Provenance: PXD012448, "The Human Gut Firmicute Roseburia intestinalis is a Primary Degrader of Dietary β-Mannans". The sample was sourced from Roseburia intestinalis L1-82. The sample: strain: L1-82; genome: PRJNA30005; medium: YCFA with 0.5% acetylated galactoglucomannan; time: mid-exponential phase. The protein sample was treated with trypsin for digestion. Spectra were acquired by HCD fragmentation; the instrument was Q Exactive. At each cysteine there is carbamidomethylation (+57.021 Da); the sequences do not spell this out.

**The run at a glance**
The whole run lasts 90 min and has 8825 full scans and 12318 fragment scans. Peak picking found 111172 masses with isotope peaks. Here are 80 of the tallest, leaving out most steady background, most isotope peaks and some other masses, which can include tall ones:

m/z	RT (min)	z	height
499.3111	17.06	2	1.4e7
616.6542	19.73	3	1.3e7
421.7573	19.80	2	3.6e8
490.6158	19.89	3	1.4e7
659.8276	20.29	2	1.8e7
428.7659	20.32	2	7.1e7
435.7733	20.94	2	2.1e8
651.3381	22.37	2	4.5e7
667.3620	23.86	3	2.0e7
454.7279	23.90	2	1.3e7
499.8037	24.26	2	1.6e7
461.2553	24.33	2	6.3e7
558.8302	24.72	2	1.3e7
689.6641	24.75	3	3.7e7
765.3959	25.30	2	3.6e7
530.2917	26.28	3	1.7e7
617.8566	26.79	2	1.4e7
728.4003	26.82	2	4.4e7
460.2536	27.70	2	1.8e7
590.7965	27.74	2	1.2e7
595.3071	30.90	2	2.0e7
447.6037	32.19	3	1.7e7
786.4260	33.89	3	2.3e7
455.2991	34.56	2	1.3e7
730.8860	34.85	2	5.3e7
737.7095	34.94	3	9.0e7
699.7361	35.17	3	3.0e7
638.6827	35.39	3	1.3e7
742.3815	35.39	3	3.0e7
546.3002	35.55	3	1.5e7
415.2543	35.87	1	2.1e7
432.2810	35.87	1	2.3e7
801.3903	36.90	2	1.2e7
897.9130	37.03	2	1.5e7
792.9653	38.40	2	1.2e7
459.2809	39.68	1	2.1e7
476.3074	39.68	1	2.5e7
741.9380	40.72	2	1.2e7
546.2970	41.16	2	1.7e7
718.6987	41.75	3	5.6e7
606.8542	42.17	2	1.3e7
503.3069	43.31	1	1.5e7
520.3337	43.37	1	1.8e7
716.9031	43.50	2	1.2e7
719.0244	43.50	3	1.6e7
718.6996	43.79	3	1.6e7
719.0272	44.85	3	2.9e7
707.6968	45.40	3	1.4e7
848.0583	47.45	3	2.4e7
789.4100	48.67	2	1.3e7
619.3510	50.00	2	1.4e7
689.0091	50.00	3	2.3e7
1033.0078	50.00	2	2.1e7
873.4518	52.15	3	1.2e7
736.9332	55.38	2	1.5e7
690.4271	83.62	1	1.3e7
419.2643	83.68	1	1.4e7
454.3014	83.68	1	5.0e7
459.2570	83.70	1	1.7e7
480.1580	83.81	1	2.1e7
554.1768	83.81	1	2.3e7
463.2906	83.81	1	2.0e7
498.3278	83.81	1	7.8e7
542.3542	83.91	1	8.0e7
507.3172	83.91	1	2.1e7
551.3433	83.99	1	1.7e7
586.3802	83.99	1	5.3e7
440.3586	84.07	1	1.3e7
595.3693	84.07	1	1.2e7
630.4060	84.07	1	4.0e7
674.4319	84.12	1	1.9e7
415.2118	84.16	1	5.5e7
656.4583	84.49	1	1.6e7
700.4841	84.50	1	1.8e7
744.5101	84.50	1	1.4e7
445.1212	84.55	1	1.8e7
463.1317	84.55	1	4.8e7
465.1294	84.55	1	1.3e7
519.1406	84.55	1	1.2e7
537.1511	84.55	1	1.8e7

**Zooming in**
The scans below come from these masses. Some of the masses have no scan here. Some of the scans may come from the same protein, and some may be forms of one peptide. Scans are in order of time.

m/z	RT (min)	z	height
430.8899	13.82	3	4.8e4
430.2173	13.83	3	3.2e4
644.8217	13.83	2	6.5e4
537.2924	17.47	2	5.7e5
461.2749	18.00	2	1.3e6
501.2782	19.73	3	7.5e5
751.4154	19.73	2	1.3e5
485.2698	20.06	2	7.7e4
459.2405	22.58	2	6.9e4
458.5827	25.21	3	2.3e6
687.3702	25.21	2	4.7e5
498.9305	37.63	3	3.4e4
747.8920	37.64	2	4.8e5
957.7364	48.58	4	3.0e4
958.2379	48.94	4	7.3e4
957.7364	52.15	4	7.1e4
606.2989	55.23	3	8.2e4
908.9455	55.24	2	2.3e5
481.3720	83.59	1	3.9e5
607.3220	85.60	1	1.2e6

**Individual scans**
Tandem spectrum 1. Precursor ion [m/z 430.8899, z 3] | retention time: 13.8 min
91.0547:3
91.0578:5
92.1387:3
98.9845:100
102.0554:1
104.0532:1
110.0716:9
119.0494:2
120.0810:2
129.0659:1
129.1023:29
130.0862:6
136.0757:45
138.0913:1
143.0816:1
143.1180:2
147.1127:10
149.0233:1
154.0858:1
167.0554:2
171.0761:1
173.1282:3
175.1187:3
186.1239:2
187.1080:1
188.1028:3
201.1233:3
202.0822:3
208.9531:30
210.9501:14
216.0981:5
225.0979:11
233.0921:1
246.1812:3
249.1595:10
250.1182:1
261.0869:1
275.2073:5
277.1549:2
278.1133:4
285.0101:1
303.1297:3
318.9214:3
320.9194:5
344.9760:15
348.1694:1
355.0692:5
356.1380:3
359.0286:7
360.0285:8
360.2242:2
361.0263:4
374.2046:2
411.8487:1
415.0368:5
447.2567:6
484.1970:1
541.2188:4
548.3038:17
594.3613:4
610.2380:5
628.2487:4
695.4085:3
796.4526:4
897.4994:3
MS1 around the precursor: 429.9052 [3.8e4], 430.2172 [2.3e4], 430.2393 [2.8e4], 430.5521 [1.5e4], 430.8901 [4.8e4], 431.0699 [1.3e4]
Best match: SHMGAGSITSNVK as its M+2 isotope
ID confidence: high
Assignments: {"Imm-M": 104.0532, "Imm-H": 110.0716, "y1-H2O": 129.1023, "y1-NH3": 130.0862, "y1": 147.1127, "b2": 225.0979, "y2": 246.1812, "b3": 356.1380, "y3": 360.2242, "y4": 447.2567, "b5": 484.1970, "b6": 541.2188, "y5": 548.3038, "b7-H2O": 610.2380, "b7": 628.2487}

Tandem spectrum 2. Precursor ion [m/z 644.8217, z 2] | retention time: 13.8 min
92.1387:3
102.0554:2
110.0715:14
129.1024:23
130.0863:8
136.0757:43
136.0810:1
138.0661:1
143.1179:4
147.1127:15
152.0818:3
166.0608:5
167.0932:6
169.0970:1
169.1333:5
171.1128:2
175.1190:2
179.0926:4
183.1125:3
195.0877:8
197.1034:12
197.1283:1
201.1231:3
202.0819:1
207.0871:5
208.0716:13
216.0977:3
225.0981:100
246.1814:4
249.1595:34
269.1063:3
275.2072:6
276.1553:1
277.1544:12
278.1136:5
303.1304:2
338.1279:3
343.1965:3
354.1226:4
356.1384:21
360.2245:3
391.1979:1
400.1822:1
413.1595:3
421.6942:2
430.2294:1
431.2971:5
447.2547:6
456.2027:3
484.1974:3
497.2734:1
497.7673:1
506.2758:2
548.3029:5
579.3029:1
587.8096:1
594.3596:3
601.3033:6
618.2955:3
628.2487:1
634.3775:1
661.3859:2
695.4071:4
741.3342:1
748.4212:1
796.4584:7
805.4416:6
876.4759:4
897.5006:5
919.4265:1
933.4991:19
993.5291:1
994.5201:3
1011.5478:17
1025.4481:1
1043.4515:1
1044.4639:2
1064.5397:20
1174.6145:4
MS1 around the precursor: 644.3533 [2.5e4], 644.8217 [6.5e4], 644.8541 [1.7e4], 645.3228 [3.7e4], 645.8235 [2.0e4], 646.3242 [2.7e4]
Best match: SHMGAGSITSNVK
ID confidence: very high
Assignments: {"Imm-H": 110.0715, "y1-H2O": 129.1024, "y1-NH3": 130.0863, "y1": 147.1127, "internal SI-H2O": 183.1125, "a2": 197.1034, "internal SI": 201.1231, "internal SN": 202.0819, "b2-H2O": 207.0871, "internal AGS": 216.0977, "b2": 225.0981, "y2": 246.1814, "internal HM": 269.1063, "internal TSN": 303.1304, "b3-H2O": 338.1279, "y3-NH3": 343.1965, "b3": 356.1384, "y3": 360.2245, "b4": 413.1595, "b9 2+": 421.6942, "y4-NH3": 430.2294, "y4": 447.2547, "b10-H2O 2+": 456.2027, "b5": 484.1974, "y5": 548.3029, "y12 2+": 601.3033, "b7": 628.2487, "y6": 661.3859, "b8": 741.3342, "y7": 748.4212, "y8": 805.4416, "y9": 876.4759, "y10": 933.4991, "b11-H2O": 1025.4481, "b11": 1043.4515, "y11": 1064.5397}
Looks chimeric with: IYNTTTYGVKK/2 at m/z 644.35, with y2 275.2072, b2 277.1544, b3 391.1979, y4 431.2971, y5 594.3596, y6 695.4071, y7 796.4584, y8 897.5006, y9 1011.5478, y10 1174.6145

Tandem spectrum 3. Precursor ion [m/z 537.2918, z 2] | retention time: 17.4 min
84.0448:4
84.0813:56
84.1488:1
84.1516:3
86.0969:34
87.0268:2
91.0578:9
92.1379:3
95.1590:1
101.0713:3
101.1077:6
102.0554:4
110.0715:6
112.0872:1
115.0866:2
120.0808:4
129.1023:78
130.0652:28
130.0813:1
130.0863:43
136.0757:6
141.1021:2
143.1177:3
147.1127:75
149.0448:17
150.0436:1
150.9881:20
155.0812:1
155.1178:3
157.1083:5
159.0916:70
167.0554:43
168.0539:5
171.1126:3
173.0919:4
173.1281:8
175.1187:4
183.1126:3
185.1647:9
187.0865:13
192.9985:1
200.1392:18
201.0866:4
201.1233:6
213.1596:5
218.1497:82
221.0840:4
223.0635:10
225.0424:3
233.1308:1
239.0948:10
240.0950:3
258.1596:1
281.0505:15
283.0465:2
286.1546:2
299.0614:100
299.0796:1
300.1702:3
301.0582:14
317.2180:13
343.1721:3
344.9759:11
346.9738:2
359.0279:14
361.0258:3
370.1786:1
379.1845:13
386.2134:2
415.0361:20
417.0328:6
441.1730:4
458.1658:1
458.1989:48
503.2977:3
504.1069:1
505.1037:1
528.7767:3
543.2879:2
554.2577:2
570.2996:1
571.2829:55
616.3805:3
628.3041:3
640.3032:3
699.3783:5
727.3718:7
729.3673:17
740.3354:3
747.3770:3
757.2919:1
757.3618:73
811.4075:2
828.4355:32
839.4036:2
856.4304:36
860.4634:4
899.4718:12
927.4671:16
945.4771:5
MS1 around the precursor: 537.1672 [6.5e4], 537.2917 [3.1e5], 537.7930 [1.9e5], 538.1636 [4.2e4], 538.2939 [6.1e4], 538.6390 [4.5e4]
Best match: RGEDIWVAK
ID confidence: very high
Assignments: {"Imm-E-H2O": 84.0448, "Imm-K-NH3": 84.0813, "Imm-L/I": 86.0969, "Imm-K": 101.1077, "Imm-E": 102.0554, "Imm-R-NH3": 112.0872, "y1-H2O": 129.1023, "y1-NH3": 130.0863, "internal VA-CO": 143.1177, "y1": 147.1127, "Imm-W": 159.0916, "internal VA": 171.1126, "y2-H2O": 200.1392, "y2-NH3": 201.1233, "y2": 218.1497, "internal WV-CO": 258.1596, "internal WV": 286.1546, "internal IW": 300.1702, "y3": 317.2180, "b3": 343.1721, "b6-H2O 2+": 370.1786, "b6 2+": 379.1845, "b4-NH3": 441.1730, "b4": 458.1989, "y4": 503.2977, "p-NH3 2+": 528.7767, "a5": 543.2879, "b5-NH3": 554.2577, "b5": 571.2829, "y5": 616.3805, "a6": 729.3673, "b6-NH3": 740.3354, "b6": 757.3618, "a7": 828.4355, "b7-NH3": 839.4036, "b7": 856.4304, "a8": 899.4718, "b8": 927.4671}

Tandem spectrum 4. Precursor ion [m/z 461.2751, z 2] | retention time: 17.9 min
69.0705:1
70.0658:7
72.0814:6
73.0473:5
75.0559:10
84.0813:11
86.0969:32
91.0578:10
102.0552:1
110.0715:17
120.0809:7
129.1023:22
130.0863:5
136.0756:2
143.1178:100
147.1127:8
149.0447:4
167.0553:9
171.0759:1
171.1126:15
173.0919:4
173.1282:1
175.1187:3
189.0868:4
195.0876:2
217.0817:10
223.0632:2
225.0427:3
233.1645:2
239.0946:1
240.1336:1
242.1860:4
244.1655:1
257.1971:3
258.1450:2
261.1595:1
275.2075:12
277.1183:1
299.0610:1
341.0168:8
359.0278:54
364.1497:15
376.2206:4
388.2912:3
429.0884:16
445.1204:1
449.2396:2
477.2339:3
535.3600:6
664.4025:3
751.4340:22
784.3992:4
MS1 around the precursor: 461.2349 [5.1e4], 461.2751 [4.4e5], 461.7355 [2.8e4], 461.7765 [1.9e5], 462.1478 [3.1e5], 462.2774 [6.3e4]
Best match: GISEFIKK
ID confidence: very high
Assignments: {"Imm-K-NH3": 84.0813, "Imm-L/I": 86.0969, "Imm-E": 102.0552, "Imm-F": 120.0809, "y1-H2O": 129.1023, "y1-NH3": 130.0863, "a2": 143.1178, "y1": 147.1127, "b2": 171.1126, "internal SE-CO": 189.0868, "internal SE": 217.0817, "internal FI-CO": 233.1645, "b3-H2O": 240.1336, "internal IK": 242.1860, "y2-H2O": 257.1971, "b3": 258.1450, "internal FI": 261.1595, "y2": 275.2075, "internal EF": 277.1183, "internal SEF": 364.1497, "y6 2+": 376.2206, "y3": 388.2912, "internal ISEF": 477.2339, "y4": 535.3600, "y5": 664.4025, "y6": 751.4340}

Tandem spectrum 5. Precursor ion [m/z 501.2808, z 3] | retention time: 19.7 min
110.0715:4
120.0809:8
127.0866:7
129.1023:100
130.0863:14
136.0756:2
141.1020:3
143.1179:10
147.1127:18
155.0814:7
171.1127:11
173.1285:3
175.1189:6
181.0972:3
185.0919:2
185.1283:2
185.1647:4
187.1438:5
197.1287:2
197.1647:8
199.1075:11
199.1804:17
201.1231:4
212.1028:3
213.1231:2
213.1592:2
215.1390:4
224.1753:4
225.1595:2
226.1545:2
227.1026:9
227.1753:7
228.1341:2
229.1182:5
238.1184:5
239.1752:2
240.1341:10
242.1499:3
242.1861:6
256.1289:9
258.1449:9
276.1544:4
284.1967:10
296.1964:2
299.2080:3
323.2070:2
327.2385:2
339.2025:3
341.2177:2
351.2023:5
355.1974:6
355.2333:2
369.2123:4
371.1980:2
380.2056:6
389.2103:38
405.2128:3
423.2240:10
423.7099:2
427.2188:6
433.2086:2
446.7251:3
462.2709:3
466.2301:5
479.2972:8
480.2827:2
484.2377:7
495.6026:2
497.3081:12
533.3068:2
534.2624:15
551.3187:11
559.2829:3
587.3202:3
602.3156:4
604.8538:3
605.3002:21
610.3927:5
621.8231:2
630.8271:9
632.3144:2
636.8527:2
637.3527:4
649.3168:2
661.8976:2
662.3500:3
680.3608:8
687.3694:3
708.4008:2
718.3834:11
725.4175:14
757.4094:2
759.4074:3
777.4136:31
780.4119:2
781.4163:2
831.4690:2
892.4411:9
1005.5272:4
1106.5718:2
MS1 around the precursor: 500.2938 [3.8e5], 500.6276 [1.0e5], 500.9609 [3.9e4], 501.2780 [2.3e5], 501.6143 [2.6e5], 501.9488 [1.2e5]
Best match: KLGPTLDPEKFEK
ID confidence: very high
Assignments: {"Imm-F": 120.0809, "y1-H2O": 129.1023, "y1-NH3": 130.0863, "b3-H2O 2+": 141.1020, "y1": 147.1127, "b2-H2O": 224.1753, "b2-NH3": 225.1595, "internal GPT-H2O": 238.1184, "b2": 242.1861, "internal GPT": 256.1289, "y2-H2O": 258.1449, "y2": 276.1544, "b3": 299.2080, "internal PEK": 355.1974, "internal LGPT": 369.2123, "y6-H2O 2+": 380.2056, "y6 2+": 389.2103, "y3-H2O": 405.2128, "y3": 423.2240, "internal PTLD": 427.2188, "y7 2+": 446.7251, "b5-H2O": 479.2972, "b5-NH3": 480.2827, "p-NH3 3+": 495.6026, "b5": 497.3081, "y4-H2O": 533.3068, "y4": 551.3187, "y10 2+": 602.3156, "b6": 610.3927, "y11-H2O 2+": 621.8231, "y11 2+": 630.8271, "y5-H2O": 662.3500, "y5": 680.3608, "y12 2+": 687.3694, "b7": 725.4175, "y6-H2O": 759.4074, "y6": 777.4136, "y7": 892.4411, "y8": 1005.5272, "y9": 1106.5718}

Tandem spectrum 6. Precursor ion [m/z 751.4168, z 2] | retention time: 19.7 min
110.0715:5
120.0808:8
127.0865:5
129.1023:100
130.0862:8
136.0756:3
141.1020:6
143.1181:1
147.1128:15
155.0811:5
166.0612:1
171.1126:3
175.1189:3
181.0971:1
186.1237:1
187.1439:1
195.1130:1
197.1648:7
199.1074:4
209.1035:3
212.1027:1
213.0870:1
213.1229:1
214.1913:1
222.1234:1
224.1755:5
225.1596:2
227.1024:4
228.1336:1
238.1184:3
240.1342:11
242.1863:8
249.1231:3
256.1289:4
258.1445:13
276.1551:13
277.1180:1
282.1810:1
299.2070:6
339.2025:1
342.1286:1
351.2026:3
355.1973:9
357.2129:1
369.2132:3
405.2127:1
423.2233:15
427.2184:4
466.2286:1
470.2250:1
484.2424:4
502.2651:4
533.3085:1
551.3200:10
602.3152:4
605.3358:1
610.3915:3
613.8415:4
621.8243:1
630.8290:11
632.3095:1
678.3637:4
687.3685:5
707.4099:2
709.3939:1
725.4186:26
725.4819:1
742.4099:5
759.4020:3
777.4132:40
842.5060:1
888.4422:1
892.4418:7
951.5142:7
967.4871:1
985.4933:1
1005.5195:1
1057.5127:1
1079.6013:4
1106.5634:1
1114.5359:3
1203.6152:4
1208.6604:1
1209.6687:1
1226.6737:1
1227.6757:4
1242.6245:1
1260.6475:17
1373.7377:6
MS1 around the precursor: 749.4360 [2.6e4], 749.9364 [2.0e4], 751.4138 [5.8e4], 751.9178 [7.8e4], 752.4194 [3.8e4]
Same neutral mass as scan 5, in a different charge state and at about the same time. Recurring here: scan 5's y4, y6, y7, y8, y9, y10 2+, y11 2+ and y12 2+.
Best match: KLGPTLDPEKFEK
ID confidence: very high
Assignments: {"Imm-F": 120.0808, "internal GP-CO": 127.0865, "y1-H2O": 129.1023, "y1-NH3": 130.0862, "internal LG-CO": 143.1181, "y1": 147.1128, "internal GP": 155.0811, "internal LG": 171.1126, "internal PT-H2O": 181.0971, "internal PT": 199.1074, "internal DP": 213.0870, "a2": 214.1913, "b2-H2O": 224.1755, "b2-NH3": 225.1596, "internal PE": 227.1024, "internal GPT-H2O": 238.1184, "b2": 242.1863, "internal FE-CO": 249.1231, "internal GPT": 256.1289, "y2-H2O": 258.1445, "y2": 276.1551, "internal FE": 277.1180, "b3-NH3": 282.1810, "b3": 299.2070, "internal DPE": 342.1286, "internal PEK": 355.1973, "internal LGPT": 369.2132, "y3-H2O": 405.2127, "y3": 423.2233, "internal PTLD": 427.2184, "internal DPEK": 470.2250, "internal PEKF": 502.2651, "y4-H2O": 533.3085, "y4": 551.3200, "y10 2+": 602.3152, "b6": 610.3915, "b11 2+": 613.8415, "y11-H2O 2+": 621.8243, "y11 2+": 630.8290, "b12 2+": 678.3637, "y12 2+": 687.3685, "b7-H2O": 707.4099, "b7": 725.4186, "p-H2O 2+": 742.4099, "y6-H2O": 759.4020, "y6": 777.4132, "y7": 892.4418, "b9": 951.5142, "y8": 1005.5195, "b10": 1079.6013, "y9": 1106.5634, "y10": 1203.6152, "b11-H2O": 1208.6604, "b11-H2O iso1": 1209.6687, "b11": 1226.6737, "y11-H2O": 1242.6245, "y11": 1260.6475, "y12": 1373.7377}

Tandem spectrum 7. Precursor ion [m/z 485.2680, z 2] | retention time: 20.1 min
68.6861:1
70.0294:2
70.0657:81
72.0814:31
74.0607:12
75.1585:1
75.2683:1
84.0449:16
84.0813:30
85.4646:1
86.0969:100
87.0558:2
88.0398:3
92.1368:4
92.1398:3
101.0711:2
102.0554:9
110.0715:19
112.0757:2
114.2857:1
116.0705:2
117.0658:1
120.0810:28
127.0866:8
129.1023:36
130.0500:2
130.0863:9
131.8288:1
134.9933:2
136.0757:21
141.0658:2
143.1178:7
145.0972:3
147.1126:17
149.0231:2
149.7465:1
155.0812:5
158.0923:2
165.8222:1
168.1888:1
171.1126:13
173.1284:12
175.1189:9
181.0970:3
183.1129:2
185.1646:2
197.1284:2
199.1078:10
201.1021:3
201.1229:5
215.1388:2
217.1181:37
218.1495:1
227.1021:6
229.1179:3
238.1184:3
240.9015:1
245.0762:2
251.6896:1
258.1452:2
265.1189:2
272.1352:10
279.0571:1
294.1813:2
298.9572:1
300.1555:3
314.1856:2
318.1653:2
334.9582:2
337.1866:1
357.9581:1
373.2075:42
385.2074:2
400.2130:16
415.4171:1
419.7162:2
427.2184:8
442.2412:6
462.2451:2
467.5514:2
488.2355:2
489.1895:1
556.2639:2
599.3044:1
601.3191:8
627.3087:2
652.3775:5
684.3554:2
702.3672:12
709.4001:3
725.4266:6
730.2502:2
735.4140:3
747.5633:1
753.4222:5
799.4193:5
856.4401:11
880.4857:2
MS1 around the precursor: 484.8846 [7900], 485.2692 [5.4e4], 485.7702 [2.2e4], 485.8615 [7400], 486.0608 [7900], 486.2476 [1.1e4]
Best match: LGPTLDPEK
ID confidence: very high
Assignments: {"Imm-P": 70.0657, "Imm-T": 74.0607, "Imm-E-H2O": 84.0449, "Imm-K-NH3": 84.0813, "Imm-L/I": 86.0969, "Imm-D": 88.0398, "Imm-E": 102.0554, "internal GP-CO": 127.0866, "y1-H2O": 129.1023, "y1-NH3": 130.0863, "a2": 143.1178, "y1": 147.1126, "internal GP": 155.0812, "b2": 171.1126, "internal PT-H2O": 181.0970, "internal TL-H2O": 197.1284, "internal PT": 199.1078, "internal LD-CO": 201.1229, "internal TL": 215.1388, "internal PE": 227.1021, "internal LD": 229.1179, "y2-H2O": 258.1452, "y3": 373.2075, "y7 2+": 400.2130, "y8-H2O 2+": 419.7162, "internal PTLD": 427.2184, "y4": 488.2355, "y5": 601.3191, "y6-H2O": 684.3554, "y6": 702.3672, "y7": 799.4193, "y8": 856.4401}

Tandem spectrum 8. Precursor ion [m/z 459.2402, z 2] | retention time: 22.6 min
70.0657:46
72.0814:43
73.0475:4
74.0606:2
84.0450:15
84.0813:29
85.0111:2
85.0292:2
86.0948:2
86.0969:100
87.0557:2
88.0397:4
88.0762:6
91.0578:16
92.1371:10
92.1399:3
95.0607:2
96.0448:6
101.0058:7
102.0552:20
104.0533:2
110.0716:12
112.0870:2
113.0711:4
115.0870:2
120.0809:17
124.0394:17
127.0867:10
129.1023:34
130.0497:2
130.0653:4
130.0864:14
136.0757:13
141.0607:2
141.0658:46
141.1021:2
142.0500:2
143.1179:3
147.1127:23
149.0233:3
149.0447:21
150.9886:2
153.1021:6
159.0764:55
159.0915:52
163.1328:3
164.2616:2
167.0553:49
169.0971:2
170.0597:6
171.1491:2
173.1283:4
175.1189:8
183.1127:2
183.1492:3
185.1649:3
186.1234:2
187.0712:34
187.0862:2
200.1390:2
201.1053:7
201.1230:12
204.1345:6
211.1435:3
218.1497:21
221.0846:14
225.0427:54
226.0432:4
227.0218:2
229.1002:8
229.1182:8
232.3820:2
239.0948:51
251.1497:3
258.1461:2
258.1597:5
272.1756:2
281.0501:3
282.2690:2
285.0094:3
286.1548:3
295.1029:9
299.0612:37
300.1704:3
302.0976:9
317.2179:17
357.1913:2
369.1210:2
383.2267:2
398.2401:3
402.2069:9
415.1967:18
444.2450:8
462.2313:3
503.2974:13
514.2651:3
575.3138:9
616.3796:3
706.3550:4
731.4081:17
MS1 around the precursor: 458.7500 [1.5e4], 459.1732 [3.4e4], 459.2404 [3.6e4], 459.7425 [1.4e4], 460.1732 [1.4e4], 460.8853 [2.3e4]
Against scan 3, the neutral mass is about 156.10 Da lighter. The peaks in common include that scan's y1, y2, y3, y4 and y5. Shifted by that mass: scan 3's b3 to 187.0712 (b2 here), b4 to 302.0976 (b3 here).
Best match: GEDIWVAK
ID confidence: high
Assignments: {"Imm-V": 72.0814, "Imm-E-H2O": 84.0450, "Imm-K-NH3": 84.0813, "Imm-L/I": 86.0969, "Imm-D": 88.0397, "Imm-E": 102.0552, "y1-H2O": 129.1023, "y1-NH3": 130.0864, "y1": 147.1127, "a2": 159.0764, "Imm-W": 159.0915, "b2": 187.0712, "y2-H2O": 200.1390, "y2-NH3": 201.1230, "y2": 218.1497, "b3": 302.0976, "y3": 317.2179, "internal WVA": 357.1913, "internal DIW": 415.1967, "y4": 503.2974, "internal DIWV": 514.2651, "y5": 616.3796, "y6": 731.4081}

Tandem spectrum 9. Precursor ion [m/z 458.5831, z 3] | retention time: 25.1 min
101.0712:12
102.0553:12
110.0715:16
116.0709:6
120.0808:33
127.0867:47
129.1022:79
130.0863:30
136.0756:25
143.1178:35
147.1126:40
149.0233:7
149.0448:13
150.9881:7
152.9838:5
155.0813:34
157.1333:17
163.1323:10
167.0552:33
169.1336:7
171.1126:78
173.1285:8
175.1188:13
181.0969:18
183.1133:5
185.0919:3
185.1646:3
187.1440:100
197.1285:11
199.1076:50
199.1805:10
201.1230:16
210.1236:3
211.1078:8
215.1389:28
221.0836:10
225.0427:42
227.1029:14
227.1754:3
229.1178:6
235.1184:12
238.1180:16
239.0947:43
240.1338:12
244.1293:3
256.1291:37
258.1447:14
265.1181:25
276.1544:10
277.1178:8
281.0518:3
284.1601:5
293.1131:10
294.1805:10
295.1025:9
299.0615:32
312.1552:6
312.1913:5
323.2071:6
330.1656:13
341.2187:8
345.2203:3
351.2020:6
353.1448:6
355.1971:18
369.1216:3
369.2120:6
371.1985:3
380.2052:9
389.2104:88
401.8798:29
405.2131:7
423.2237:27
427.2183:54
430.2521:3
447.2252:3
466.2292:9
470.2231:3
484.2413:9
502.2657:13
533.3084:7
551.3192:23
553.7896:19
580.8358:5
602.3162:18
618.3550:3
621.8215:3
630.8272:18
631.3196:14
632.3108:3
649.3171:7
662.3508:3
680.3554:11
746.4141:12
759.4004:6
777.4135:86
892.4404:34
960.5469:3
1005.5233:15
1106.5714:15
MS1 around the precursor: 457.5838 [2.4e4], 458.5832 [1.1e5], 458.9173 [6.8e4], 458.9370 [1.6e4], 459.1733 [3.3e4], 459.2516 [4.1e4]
Relative to scan 6, the neutral mass is about 128.09 Da lighter. The peaks in common include scan 6's y3, y4, y6, y7, y8, y9, y10 2+ and y11 2+. Shifted by that mass: scan 6's b3 to 171.1126 (b2 here).
Best match: LGPTLDPEKFEK
ID confidence: very high
Assignments: {"Imm-E": 102.0553, "Imm-F": 120.0808, "y1-H2O": 129.1022, "y1-NH3": 130.0863, "a2": 143.1178, "y1": 147.1126, "b2": 171.1126, "internal GPT-H2O": 238.1180, "internal GPT": 256.1291, "y2-H2O": 258.1447, "y2": 276.1544, "internal PTL-H2O": 294.1805, "internal TLD-H2O": 312.1552, "internal PTL": 312.1913, "internal TLD": 330.1656, "a4": 341.2187, "b4-H2O": 351.2020, "internal PEK": 355.1971, "b4": 369.2120, "y6-H2O 2+": 380.2052, "y6 2+": 389.2104, "y10 3+": 401.8798, "y3-H2O": 405.2131, "y3": 423.2237, "internal PTLD": 427.2183, "internal DPEK": 470.2231, "internal PEKF": 502.2657, "y4-H2O": 533.3084, "y4": 551.3192, "y9 2+": 553.7896, "y10 2+": 602.3162, "y11-H2O 2+": 621.8215, "y11 2+": 630.8272, "y5-H2O": 662.3508, "y5": 680.3554, "y6-H2O": 759.4004, "y6": 777.4135, "y7": 892.4404, "y8": 1005.5233, "y9": 1106.5714}

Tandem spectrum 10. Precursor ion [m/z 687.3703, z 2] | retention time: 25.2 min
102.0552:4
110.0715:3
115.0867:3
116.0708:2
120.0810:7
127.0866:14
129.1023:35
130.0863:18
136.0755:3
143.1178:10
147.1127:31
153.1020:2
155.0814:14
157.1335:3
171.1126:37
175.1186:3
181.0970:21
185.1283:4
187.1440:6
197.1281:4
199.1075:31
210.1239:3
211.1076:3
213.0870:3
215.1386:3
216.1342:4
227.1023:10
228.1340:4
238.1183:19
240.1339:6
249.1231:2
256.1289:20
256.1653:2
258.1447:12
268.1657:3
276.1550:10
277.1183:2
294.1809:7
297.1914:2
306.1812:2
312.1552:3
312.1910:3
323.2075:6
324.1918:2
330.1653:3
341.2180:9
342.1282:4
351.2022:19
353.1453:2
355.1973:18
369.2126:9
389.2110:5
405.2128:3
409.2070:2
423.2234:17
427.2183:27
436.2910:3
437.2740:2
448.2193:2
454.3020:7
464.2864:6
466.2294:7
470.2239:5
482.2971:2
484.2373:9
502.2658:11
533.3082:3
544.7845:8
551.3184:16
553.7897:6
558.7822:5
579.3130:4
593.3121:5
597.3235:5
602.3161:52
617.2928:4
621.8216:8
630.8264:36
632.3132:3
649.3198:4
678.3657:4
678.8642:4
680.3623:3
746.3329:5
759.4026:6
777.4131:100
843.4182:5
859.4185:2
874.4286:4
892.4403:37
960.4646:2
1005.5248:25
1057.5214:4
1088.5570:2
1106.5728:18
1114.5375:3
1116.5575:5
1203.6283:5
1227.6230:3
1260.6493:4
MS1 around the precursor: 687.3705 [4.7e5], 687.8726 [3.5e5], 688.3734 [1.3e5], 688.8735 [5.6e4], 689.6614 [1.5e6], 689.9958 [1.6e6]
Same neutral mass as scan 9, in a different charge state and at about the same time. Shared peaks include that scan's y6, y6 2+, y7, y8, y9, y9 2+, y10 2+ and y11 2+.
Best match: LGPTLDPEKFEK
ID confidence: very high
Assignments: {"Imm-E": 102.0552, "Imm-F": 120.0810, "internal GP-CO": 127.0866, "y1-H2O": 129.1023, "y1-NH3": 130.0863, "a2": 143.1178, "y1": 147.1127, "b2-H2O": 153.1020, "internal GP": 155.0814, "b2": 171.1126, "internal PT-H2O": 181.0970, "internal TL-CO": 187.1440, "internal TL-H2O": 197.1281, "internal PT": 199.1075, "internal DP": 213.0870, "internal TL": 215.1386, "internal PE": 227.1023, "internal GPT-H2O": 238.1183, "internal FE-CO": 249.1231, "internal GPT": 256.1289, "y2-H2O": 258.1447, "b3": 268.1657, "y2": 276.1550, "internal FE": 277.1183, "internal PTL-H2O": 294.1809, "internal TLD-H2O": 312.1552, "internal PTL": 312.1910, "internal TLD": 330.1653, "a4": 341.2180, "internal DPE": 342.1282, "b4-H2O": 351.2022, "internal PEK": 355.1973, "b4": 369.2126, "y6 2+": 389.2110, "y3-H2O": 405.2128, "y3": 423.2234, "internal PTLD": 427.2183, "a5": 454.3020, "b5-H2O": 464.2864, "internal DPEK": 470.2239, "b5": 482.2971, "internal PEKF": 502.2658, "y4-H2O": 533.3082, "y9-H2O 2+": 544.7845, "y4": 551.3184, "y9 2+": 553.7897, "b6-H2O": 579.3130, "y10-H2O 2+": 593.3121, "b6": 597.3235, "y10 2+": 602.3161, "y11-H2O 2+": 621.8216, "y11 2+": 630.8264, "p-H2O 2+": 678.3657, "p-H2O 2+ iso1": 678.8642, "y5": 680.3623, "y6-H2O": 759.4026, "y6": 777.4131, "y7-H2O": 874.4286, "y7": 892.4403, "y8": 1005.5248, "y9-H2O": 1088.5570, "y9": 1106.5728, "y10": 1203.6283, "b11": 1227.6230, "y11": 1260.6493}

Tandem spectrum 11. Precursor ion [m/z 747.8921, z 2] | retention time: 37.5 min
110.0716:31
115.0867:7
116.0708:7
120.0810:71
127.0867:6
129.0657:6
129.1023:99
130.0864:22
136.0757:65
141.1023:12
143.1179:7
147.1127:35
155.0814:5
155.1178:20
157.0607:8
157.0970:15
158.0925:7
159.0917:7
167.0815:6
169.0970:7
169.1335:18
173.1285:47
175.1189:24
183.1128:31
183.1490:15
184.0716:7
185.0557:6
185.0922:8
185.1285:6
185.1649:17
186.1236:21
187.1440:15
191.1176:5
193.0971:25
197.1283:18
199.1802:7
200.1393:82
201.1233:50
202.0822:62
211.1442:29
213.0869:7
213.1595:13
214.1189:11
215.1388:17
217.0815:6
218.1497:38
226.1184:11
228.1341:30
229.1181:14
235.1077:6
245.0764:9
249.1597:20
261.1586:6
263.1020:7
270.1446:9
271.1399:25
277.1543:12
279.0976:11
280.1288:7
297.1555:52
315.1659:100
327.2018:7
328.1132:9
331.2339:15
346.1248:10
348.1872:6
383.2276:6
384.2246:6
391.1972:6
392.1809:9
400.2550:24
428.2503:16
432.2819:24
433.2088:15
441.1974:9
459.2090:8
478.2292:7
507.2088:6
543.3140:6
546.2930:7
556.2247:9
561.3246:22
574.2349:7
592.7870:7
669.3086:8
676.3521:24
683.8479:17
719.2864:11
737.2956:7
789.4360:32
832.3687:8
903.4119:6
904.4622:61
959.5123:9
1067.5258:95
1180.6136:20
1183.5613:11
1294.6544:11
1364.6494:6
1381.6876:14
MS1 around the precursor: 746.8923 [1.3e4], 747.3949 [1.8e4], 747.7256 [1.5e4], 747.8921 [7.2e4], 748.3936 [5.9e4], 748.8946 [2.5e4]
Best match: ISNLYDLDETIAK
ID confidence: very high
Assignments: {"y1-H2O": 129.1023, "y1-NH3": 130.0864, "Imm-Y": 136.0757, "y1": 147.1127, "a2": 173.1285, "b2-H2O": 183.1128, "internal SN-H2O": 184.0716, "internal IA": 185.1285, "internal TI-CO": 187.1440, "internal TI-H2O": 197.1283, "y2-H2O": 200.1393, "b2": 201.1233, "internal SN": 202.0822, "internal TI": 215.1388, "internal DE-CO": 217.0815, "y2": 218.1497, "internal NL": 228.1341, "internal DL": 229.1181, "internal DE": 245.0764, "internal LY-CO": 249.1597, "internal LY": 277.1543, "internal YD": 279.0976, "b3-H2O": 297.1555, "b3": 315.1659, "internal DET-H2O": 328.1132, "y3": 331.2339, "internal DET": 346.1248, "internal NLY": 391.1972, "internal LYD": 392.1809, "a4": 400.2550, "b4": 428.2503, "y4": 432.2819, "internal LDET": 459.2090, "internal SNLY": 478.2292, "internal YDLD": 507.2088, "y5-H2O": 543.3140, "y5": 561.3246, "y6": 676.3521, "y7": 789.4360, "y8": 904.4622, "y9": 1067.5258, "y10": 1180.6136, "y11": 1294.6544, "y12-NH3": 1364.6494, "y12": 1381.6876}

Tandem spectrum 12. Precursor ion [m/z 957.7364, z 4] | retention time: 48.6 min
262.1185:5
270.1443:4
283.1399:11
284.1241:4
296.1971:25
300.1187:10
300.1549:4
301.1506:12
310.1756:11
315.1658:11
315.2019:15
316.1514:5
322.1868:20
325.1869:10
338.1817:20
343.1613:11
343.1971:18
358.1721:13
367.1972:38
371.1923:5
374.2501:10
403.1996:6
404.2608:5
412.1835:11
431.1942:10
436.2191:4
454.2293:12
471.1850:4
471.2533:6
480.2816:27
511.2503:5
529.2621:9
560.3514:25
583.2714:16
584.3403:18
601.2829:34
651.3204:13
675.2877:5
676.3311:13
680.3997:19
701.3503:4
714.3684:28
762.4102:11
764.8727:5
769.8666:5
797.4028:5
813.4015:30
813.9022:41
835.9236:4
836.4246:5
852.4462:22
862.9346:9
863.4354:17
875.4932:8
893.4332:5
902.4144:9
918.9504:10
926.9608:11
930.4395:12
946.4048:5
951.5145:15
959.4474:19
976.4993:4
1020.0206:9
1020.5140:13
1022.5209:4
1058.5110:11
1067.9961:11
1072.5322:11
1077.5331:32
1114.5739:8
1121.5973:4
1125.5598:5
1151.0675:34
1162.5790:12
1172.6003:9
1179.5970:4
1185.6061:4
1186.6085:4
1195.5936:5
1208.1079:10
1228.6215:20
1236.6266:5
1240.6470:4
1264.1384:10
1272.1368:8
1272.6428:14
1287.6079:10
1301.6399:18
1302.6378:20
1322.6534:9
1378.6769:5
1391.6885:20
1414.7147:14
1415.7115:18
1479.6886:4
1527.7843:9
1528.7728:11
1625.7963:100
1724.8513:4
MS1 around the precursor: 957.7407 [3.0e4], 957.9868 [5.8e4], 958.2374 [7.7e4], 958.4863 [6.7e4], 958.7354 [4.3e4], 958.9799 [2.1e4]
Best match: GSVVGNSTELKNDIIFN[Deamidated]SVQVPHYNYVGDSILGYK
ID confidence: high
Assignments: {"y2": 310.1756, "internal SVQ": 315.1658, "a4": 315.2019, "internal DSI": 316.1514, "b4-H2O": 325.1869, "internal NDI": 343.1613, "b4": 343.1971, "internal KND": 358.1721, "y3": 367.1972, "internal LKND": 471.2533, "y4": 480.2816, "b7": 601.2829, "b13 2+": 651.3204, "internal PHYNY": 675.2877, "y6": 680.3997, "y13 2+": 764.8727, "y14 2+": 813.4015, "y14 2+ iso1": 813.9022, "y8": 852.4462, "y15 2+": 862.9346, "y15 2+ iso1": 863.4354, "y16 2+": 926.9608, "b18-NH3 2+": 930.4395, "y9": 951.5145, "y17 2+": 976.4993, "y18 2+": 1020.0206, "y18 2+ iso1": 1020.5140, "y19 2+": 1077.5331, "y10": 1114.5739, "y20 2+": 1151.0675, "y31 3+": 1162.5790, "b12": 1186.6085, "y32 3+": 1195.5936, "y11": 1228.6215, "y22 2+": 1264.1384, "b13": 1301.6399, "b13 iso1": 1302.6378, "y24 2+": 1378.6769, "y12": 1391.6885, "b14": 1414.7147, "b14 iso1": 1415.7115, "b15": 1527.7843, "y14": 1625.7963, "y15": 1724.8513}

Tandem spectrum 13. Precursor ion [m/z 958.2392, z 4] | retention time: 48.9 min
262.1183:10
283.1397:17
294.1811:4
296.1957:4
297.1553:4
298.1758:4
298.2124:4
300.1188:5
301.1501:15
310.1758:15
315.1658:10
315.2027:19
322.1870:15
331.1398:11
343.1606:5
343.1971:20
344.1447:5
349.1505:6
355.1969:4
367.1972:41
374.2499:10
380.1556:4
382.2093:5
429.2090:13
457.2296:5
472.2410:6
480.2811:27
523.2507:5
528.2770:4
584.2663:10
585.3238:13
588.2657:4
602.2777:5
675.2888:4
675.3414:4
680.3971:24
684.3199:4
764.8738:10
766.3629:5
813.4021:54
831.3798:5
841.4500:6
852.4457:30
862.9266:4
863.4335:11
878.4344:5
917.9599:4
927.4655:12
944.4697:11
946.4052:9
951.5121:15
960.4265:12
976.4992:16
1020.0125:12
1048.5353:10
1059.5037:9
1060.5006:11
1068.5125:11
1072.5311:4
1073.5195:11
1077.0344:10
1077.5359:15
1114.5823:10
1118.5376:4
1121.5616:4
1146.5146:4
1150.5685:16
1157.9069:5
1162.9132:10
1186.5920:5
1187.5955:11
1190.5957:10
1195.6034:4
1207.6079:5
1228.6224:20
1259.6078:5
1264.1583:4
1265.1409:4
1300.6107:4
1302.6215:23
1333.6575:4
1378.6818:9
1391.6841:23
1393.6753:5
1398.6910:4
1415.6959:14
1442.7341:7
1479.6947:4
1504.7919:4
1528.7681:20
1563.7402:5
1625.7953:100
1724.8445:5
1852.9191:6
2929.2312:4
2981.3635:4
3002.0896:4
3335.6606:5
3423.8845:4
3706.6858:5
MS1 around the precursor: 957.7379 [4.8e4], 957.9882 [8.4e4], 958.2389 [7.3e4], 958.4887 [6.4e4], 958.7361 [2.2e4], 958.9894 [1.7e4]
Best match: GSVVGNSTELKN[Deamidated]DIIFNSVQVPHYNYVGDSILGYK as its M+2 isotope
ID confidence: high
Assignments: {"internal FN": 262.1183, "internal NSV-H2O": 283.1397, "internal SVQ-H2O": 297.1553, "internal NSV": 301.1501, "y2": 310.1758, "internal SVQ": 315.1658, "a4": 315.2027, "internal FNS-H2O": 331.1398, "b4": 343.1971, "internal N[Deamidated]DI": 344.1447, "internal FNS": 349.1505, "y3": 367.1972, "b5-H2O": 382.2093, "internal NSVQ": 429.2090, "internal N[Deamidated]DII": 457.2296, "internal LKN[Deamidated]D": 472.2410, "y4": 480.2811, "b11-NH3 2+": 528.2770, "b7-NH3": 584.2663, "internal PHYNY": 675.2888, "y6": 680.3971, "y13 2+": 764.8738, "y14 2+": 813.4021, "b9": 831.3798, "y8": 852.4457, "y15 2+": 862.9266, "y15 2+ iso1": 863.4335, "y16-H2O 2+": 917.9599, "b10": 944.4697, "y9": 951.5121, "y17 2+": 976.4992, "y18 2+": 1020.0125, "y19-NH3 2+": 1068.5125, "y19 2+": 1077.0344, "y19 2+ iso1": 1077.5359, "y10": 1114.5823, "y20 2+": 1150.5685, "b12": 1187.5955, "y32 3+": 1195.6034, "y11": 1228.6224, "b13": 1302.6215, "y24 2+": 1378.6818, "y12": 1391.6841, "b14": 1415.6959, "y25 2+": 1442.7341, "y14": 1625.7953, "y16": 1852.9191}

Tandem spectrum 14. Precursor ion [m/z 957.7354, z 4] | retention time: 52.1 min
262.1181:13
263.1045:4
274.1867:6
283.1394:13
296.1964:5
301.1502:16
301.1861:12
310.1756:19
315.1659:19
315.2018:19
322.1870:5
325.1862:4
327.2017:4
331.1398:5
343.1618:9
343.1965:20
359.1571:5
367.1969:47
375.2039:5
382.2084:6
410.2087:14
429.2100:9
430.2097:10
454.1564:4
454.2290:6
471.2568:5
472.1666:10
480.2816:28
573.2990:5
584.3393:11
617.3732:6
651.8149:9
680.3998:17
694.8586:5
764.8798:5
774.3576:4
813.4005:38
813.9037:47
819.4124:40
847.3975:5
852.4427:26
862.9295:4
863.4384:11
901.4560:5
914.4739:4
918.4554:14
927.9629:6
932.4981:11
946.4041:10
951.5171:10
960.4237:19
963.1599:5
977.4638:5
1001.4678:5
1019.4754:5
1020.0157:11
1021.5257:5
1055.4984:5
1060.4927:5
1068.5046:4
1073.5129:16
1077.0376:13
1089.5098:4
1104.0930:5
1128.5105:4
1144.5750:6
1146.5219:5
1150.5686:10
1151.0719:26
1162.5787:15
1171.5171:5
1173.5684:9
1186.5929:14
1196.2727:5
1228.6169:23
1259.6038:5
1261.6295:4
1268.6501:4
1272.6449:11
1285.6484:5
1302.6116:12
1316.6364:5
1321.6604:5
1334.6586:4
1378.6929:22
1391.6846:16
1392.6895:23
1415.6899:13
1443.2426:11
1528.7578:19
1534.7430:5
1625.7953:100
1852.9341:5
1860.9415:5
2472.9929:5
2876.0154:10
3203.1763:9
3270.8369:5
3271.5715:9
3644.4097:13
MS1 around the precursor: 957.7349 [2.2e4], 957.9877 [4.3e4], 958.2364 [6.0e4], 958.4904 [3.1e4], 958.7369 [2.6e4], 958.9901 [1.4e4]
The same precursor as scan 12, but 3 min later. A modification may sit on another residue here, which would move the fragments between the two sites. The peaks in common include scan 12's y12, y13 2+, y14, y14 2+, y15 2+, y18 2+, y24 2+ and y31 3+.
Best match: GSVVGNSTELKN[Deamidated]DIIFNSVQVPHYNYVGDSILGYK
ID confidence: moderate
Alternatives: GSVVGN[Deamidated]STELKNDIIFNSVQVPHYNYVGDSILGYK [very low]
Assignments (first sequence): {"internal FN": 262.1181, "internal NSV-H2O": 283.1394, "internal NSV": 301.1502, "y2": 310.1756, "internal SVQ": 315.1659, "a4": 315.2018, "b4-H2O": 325.1862, "internal VQV": 327.2017, "b4": 343.1965, "internal KN[Deamidated]D": 359.1571, "y3": 367.1969, "internal IFN": 375.2039, "b5-H2O": 382.2084, "internal NSVQ": 429.2100, "y4": 480.2816, "b13 2+": 651.8149, "y6": 680.3998, "y13 2+": 764.8798, "internal PHYNYV": 774.3576, "y14 2+": 813.4005, "y14 2+ iso1": 813.9037, "y8": 852.4427, "y15 2+": 862.9295, "y16-NH3 2+": 918.4554, "y9": 951.5171, "y18 2+": 1020.0157, "y19-NH3 2+": 1068.5046, "y19 2+": 1077.0376, "y20 2+": 1150.5686, "y20 2+ iso1": 1151.0719, "y31 3+": 1162.5787, "b33 3+": 1173.5684, "y11": 1228.6169, "b13": 1302.6116, "y24 2+": 1378.6929, "y12": 1391.6846, "y12 iso1": 1392.6895, "b14": 1415.6899, "b15": 1528.7578, "y14": 1625.7953, "y16": 1852.9341}

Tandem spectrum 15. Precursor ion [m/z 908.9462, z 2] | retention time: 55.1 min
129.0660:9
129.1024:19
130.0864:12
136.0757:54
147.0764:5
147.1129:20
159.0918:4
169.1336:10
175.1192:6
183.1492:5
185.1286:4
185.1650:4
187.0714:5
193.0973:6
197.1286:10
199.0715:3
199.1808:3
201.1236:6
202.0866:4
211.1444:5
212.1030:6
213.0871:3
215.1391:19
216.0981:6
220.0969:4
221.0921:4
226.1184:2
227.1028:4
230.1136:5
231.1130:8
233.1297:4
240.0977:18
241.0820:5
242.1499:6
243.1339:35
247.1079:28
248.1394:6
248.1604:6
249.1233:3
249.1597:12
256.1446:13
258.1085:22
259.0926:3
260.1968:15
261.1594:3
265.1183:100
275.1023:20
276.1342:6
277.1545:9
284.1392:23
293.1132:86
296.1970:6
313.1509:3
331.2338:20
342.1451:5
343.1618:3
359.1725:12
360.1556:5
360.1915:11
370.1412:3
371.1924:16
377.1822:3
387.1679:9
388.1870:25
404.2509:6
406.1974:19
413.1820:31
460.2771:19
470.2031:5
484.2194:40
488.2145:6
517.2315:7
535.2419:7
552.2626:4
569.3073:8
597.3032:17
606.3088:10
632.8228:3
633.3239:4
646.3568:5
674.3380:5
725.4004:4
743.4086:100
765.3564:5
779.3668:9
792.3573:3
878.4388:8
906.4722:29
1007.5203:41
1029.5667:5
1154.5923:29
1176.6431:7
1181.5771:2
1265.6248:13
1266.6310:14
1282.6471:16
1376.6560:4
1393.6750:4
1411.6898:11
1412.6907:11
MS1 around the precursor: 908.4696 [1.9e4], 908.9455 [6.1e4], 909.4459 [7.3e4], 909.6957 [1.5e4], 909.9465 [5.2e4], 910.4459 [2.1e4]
Best match: EYLEQFTYPWEALK
ID confidence: very high
Assignments: {"y1-H2O": 129.1024, "y1-NH3": 130.0864, "Imm-Y": 136.0757, "y1": 147.1129, "Imm-W": 159.0918, "internal AL": 185.1286, "internal LE-CO": 215.1391, "internal EQ-CO": 230.1136, "internal FT-H2O": 231.1130, "internal EQ-H2O": 240.0977, "internal LE": 243.1339, "internal QF-CO": 248.1394, "internal FT": 249.1233, "internal YL-CO": 249.1597, "internal PW-CO": 256.1446, "internal EQ": 258.1085, "y2": 260.1968, "a2": 265.1183, "b2-H2O": 275.1023, "internal QF": 276.1342, "internal YL": 277.1545, "internal PW": 284.1392, "b2": 293.1132, "y3": 331.2338, "internal QFT-H2O": 359.1725, "internal LEQ": 371.1924, "internal QFT": 377.1822, "internal WEA": 387.1679, "b3-H2O": 388.1870, "b3": 406.1974, "internal PWE": 413.1820, "y4": 460.2771, "internal PWEA": 484.2194, "b4-H2O": 517.2315, "b4": 535.2419, "internal PWEAL": 597.3032, "y10-H2O 2+": 632.8228, "y5": 646.3568, "y6-H2O": 725.4004, "y6": 743.4086, "b6-H2O": 792.3573, "y7": 906.4722, "y8": 1007.5203, "y9": 1154.5923, "y10-NH3": 1265.6248, "y10-NH3 iso1": 1266.6310, "y10": 1282.6471, "y11-H2O": 1393.6750, "y11": 1411.6898, "y11 iso1": 1412.6907}

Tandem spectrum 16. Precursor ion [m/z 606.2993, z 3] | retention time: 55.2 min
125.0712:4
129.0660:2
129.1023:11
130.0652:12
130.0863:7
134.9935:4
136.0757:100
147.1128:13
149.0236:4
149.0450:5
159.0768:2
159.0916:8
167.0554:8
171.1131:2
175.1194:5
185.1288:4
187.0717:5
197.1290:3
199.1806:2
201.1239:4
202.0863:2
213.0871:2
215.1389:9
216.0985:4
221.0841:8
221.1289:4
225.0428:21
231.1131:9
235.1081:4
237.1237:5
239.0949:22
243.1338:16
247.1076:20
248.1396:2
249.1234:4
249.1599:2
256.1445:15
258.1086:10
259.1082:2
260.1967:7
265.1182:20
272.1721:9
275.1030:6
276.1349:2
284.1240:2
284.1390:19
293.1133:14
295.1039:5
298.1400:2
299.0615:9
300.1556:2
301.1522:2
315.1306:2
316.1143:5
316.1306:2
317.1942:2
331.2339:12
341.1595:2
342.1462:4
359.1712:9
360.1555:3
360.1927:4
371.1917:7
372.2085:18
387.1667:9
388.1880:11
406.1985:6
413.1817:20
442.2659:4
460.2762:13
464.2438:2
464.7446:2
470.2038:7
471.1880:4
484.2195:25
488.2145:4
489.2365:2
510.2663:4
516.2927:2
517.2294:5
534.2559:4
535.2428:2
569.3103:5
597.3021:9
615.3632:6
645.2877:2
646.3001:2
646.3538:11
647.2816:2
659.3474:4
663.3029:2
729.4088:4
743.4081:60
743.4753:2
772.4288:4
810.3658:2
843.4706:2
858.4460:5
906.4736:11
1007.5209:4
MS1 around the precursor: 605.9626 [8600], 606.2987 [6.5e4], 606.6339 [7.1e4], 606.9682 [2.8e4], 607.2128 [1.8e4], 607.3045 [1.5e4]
Same neutral mass as scan 15, in a different charge state and at about the same time. Shared peaks include scan 15's y1, y2, y3, y4, y5, y6, y7 and y8.
Best match: EYLEQFTYPWEALK
ID confidence: very high
Assignments: {"y1-H2O": 129.1023, "y1-NH3": 130.0863, "Imm-Y": 136.0757, "y1": 147.1128, "Imm-W": 159.0916, "internal AL": 185.1288, "internal LE-CO": 215.1389, "internal FT-CO": 221.1289, "internal FT-H2O": 231.1131, "internal LE": 243.1338, "internal QF-CO": 248.1396, "internal FT": 249.1234, "internal PW-CO": 256.1445, "internal EQ": 258.1086, "y2": 260.1967, "a2": 265.1182, "b2-H2O": 275.1030, "internal QF": 276.1349, "internal PW": 284.1390, "b2": 293.1133, "internal WE": 316.1306, "y3": 331.2339, "internal LEQ": 371.1917, "y6 2+": 372.2085, "internal WEA": 387.1667, "b3-H2O": 388.1880, "b3": 406.1985, "internal PWE": 413.1817, "y4-H2O": 442.2659, "y4": 460.2762, "internal PWEA": 484.2195, "b4-H2O": 517.2294, "internal YLEQ": 534.2559, "b4": 535.2428, "internal PWEAL": 597.3021, "b5-H2O": 645.2877, "y5": 646.3538, "b5": 663.3029, "y6": 743.4081, "b6": 810.3658, "y7": 906.4736, "y8": 1007.5209}

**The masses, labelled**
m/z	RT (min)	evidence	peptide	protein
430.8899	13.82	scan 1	SHMGAGSITSNVK as its M+2 isotope	Bacterial transferase hexapeptide repeat protein (C7GFF8)
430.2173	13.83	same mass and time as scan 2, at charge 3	SHMGAGSITSNVK	Bacterial transferase hexapeptide repeat protein (C7GFF8)
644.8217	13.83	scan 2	SHMGAGSITSNVK	Bacterial transferase hexapeptide repeat protein (C7GFF8)
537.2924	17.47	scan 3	RGEDIWVAK	Bacterial transferase hexapeptide repeat protein (C7GFF8)
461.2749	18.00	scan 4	GISEFIKK	Bacterial transferase hexapeptide repeat protein (C7GFF8)
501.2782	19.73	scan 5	KLGPTLDPEKFEK	Bacterial transferase hexapeptide repeat protein (C7GFF8)
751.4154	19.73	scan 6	KLGPTLDPEKFEK	Bacterial transferase hexapeptide repeat protein (C7GFF8)
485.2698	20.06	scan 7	LGPTLDPEK	Bacterial transferase hexapeptide repeat protein (C7GFF8)
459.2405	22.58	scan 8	GEDIWVAK	Bacterial transferase hexapeptide repeat protein (C7GFF8)
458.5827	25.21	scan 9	LGPTLDPEKFEK	Bacterial transferase hexapeptide repeat protein (C7GFF8)
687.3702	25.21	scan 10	LGPTLDPEKFEK	Bacterial transferase hexapeptide repeat protein (C7GFF8)
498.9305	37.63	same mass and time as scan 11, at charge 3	ISNLYDLDETIAK	Bacterial transferase hexapeptide repeat protein (C7GFF8)
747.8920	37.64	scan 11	ISNLYDLDETIAK	Bacterial transferase hexapeptide repeat protein (C7GFF8)
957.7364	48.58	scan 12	GSVVGNSTELKNDIIFN[Deamidated]SVQVPHYNYVGDSILGYK	Bacterial transferase hexapeptide repeat protein (C7GFF8)
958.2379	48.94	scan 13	GSVVGNSTELKN[Deamidated]DIIFNSVQVPHYNYVGDSILGYK as its M+2 isotope	Bacterial transferase hexapeptide repeat protein (C7GFF8)
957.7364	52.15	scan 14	GSVVGNSTELKN[Deamidated]DIIFNSVQVPHYNYVGDSILGYK (uncertain)	Bacterial transferase hexapeptide repeat protein (C7GFF8), if the peptide is right
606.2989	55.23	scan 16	EYLEQFTYPWEALK	Bacterial transferase hexapeptide repeat protein (C7GFF8)
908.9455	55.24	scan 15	EYLEQFTYPWEALK	Bacterial transferase hexapeptide repeat protein (C7GFF8)
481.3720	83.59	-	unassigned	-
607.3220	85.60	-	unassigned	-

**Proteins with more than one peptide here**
- Scans 1, 2, 3, 4, 5, 6, 7, 8, 9, 10, 11, 12, 13, 15 and 16: 10 peptides of Bacterial transferase hexapeptide repeat protein (ROSINTL182_08665, C7GFF8). These scans cover residues 10-65 and 102-149 of its 227 residues. Scan 14 may belong here too.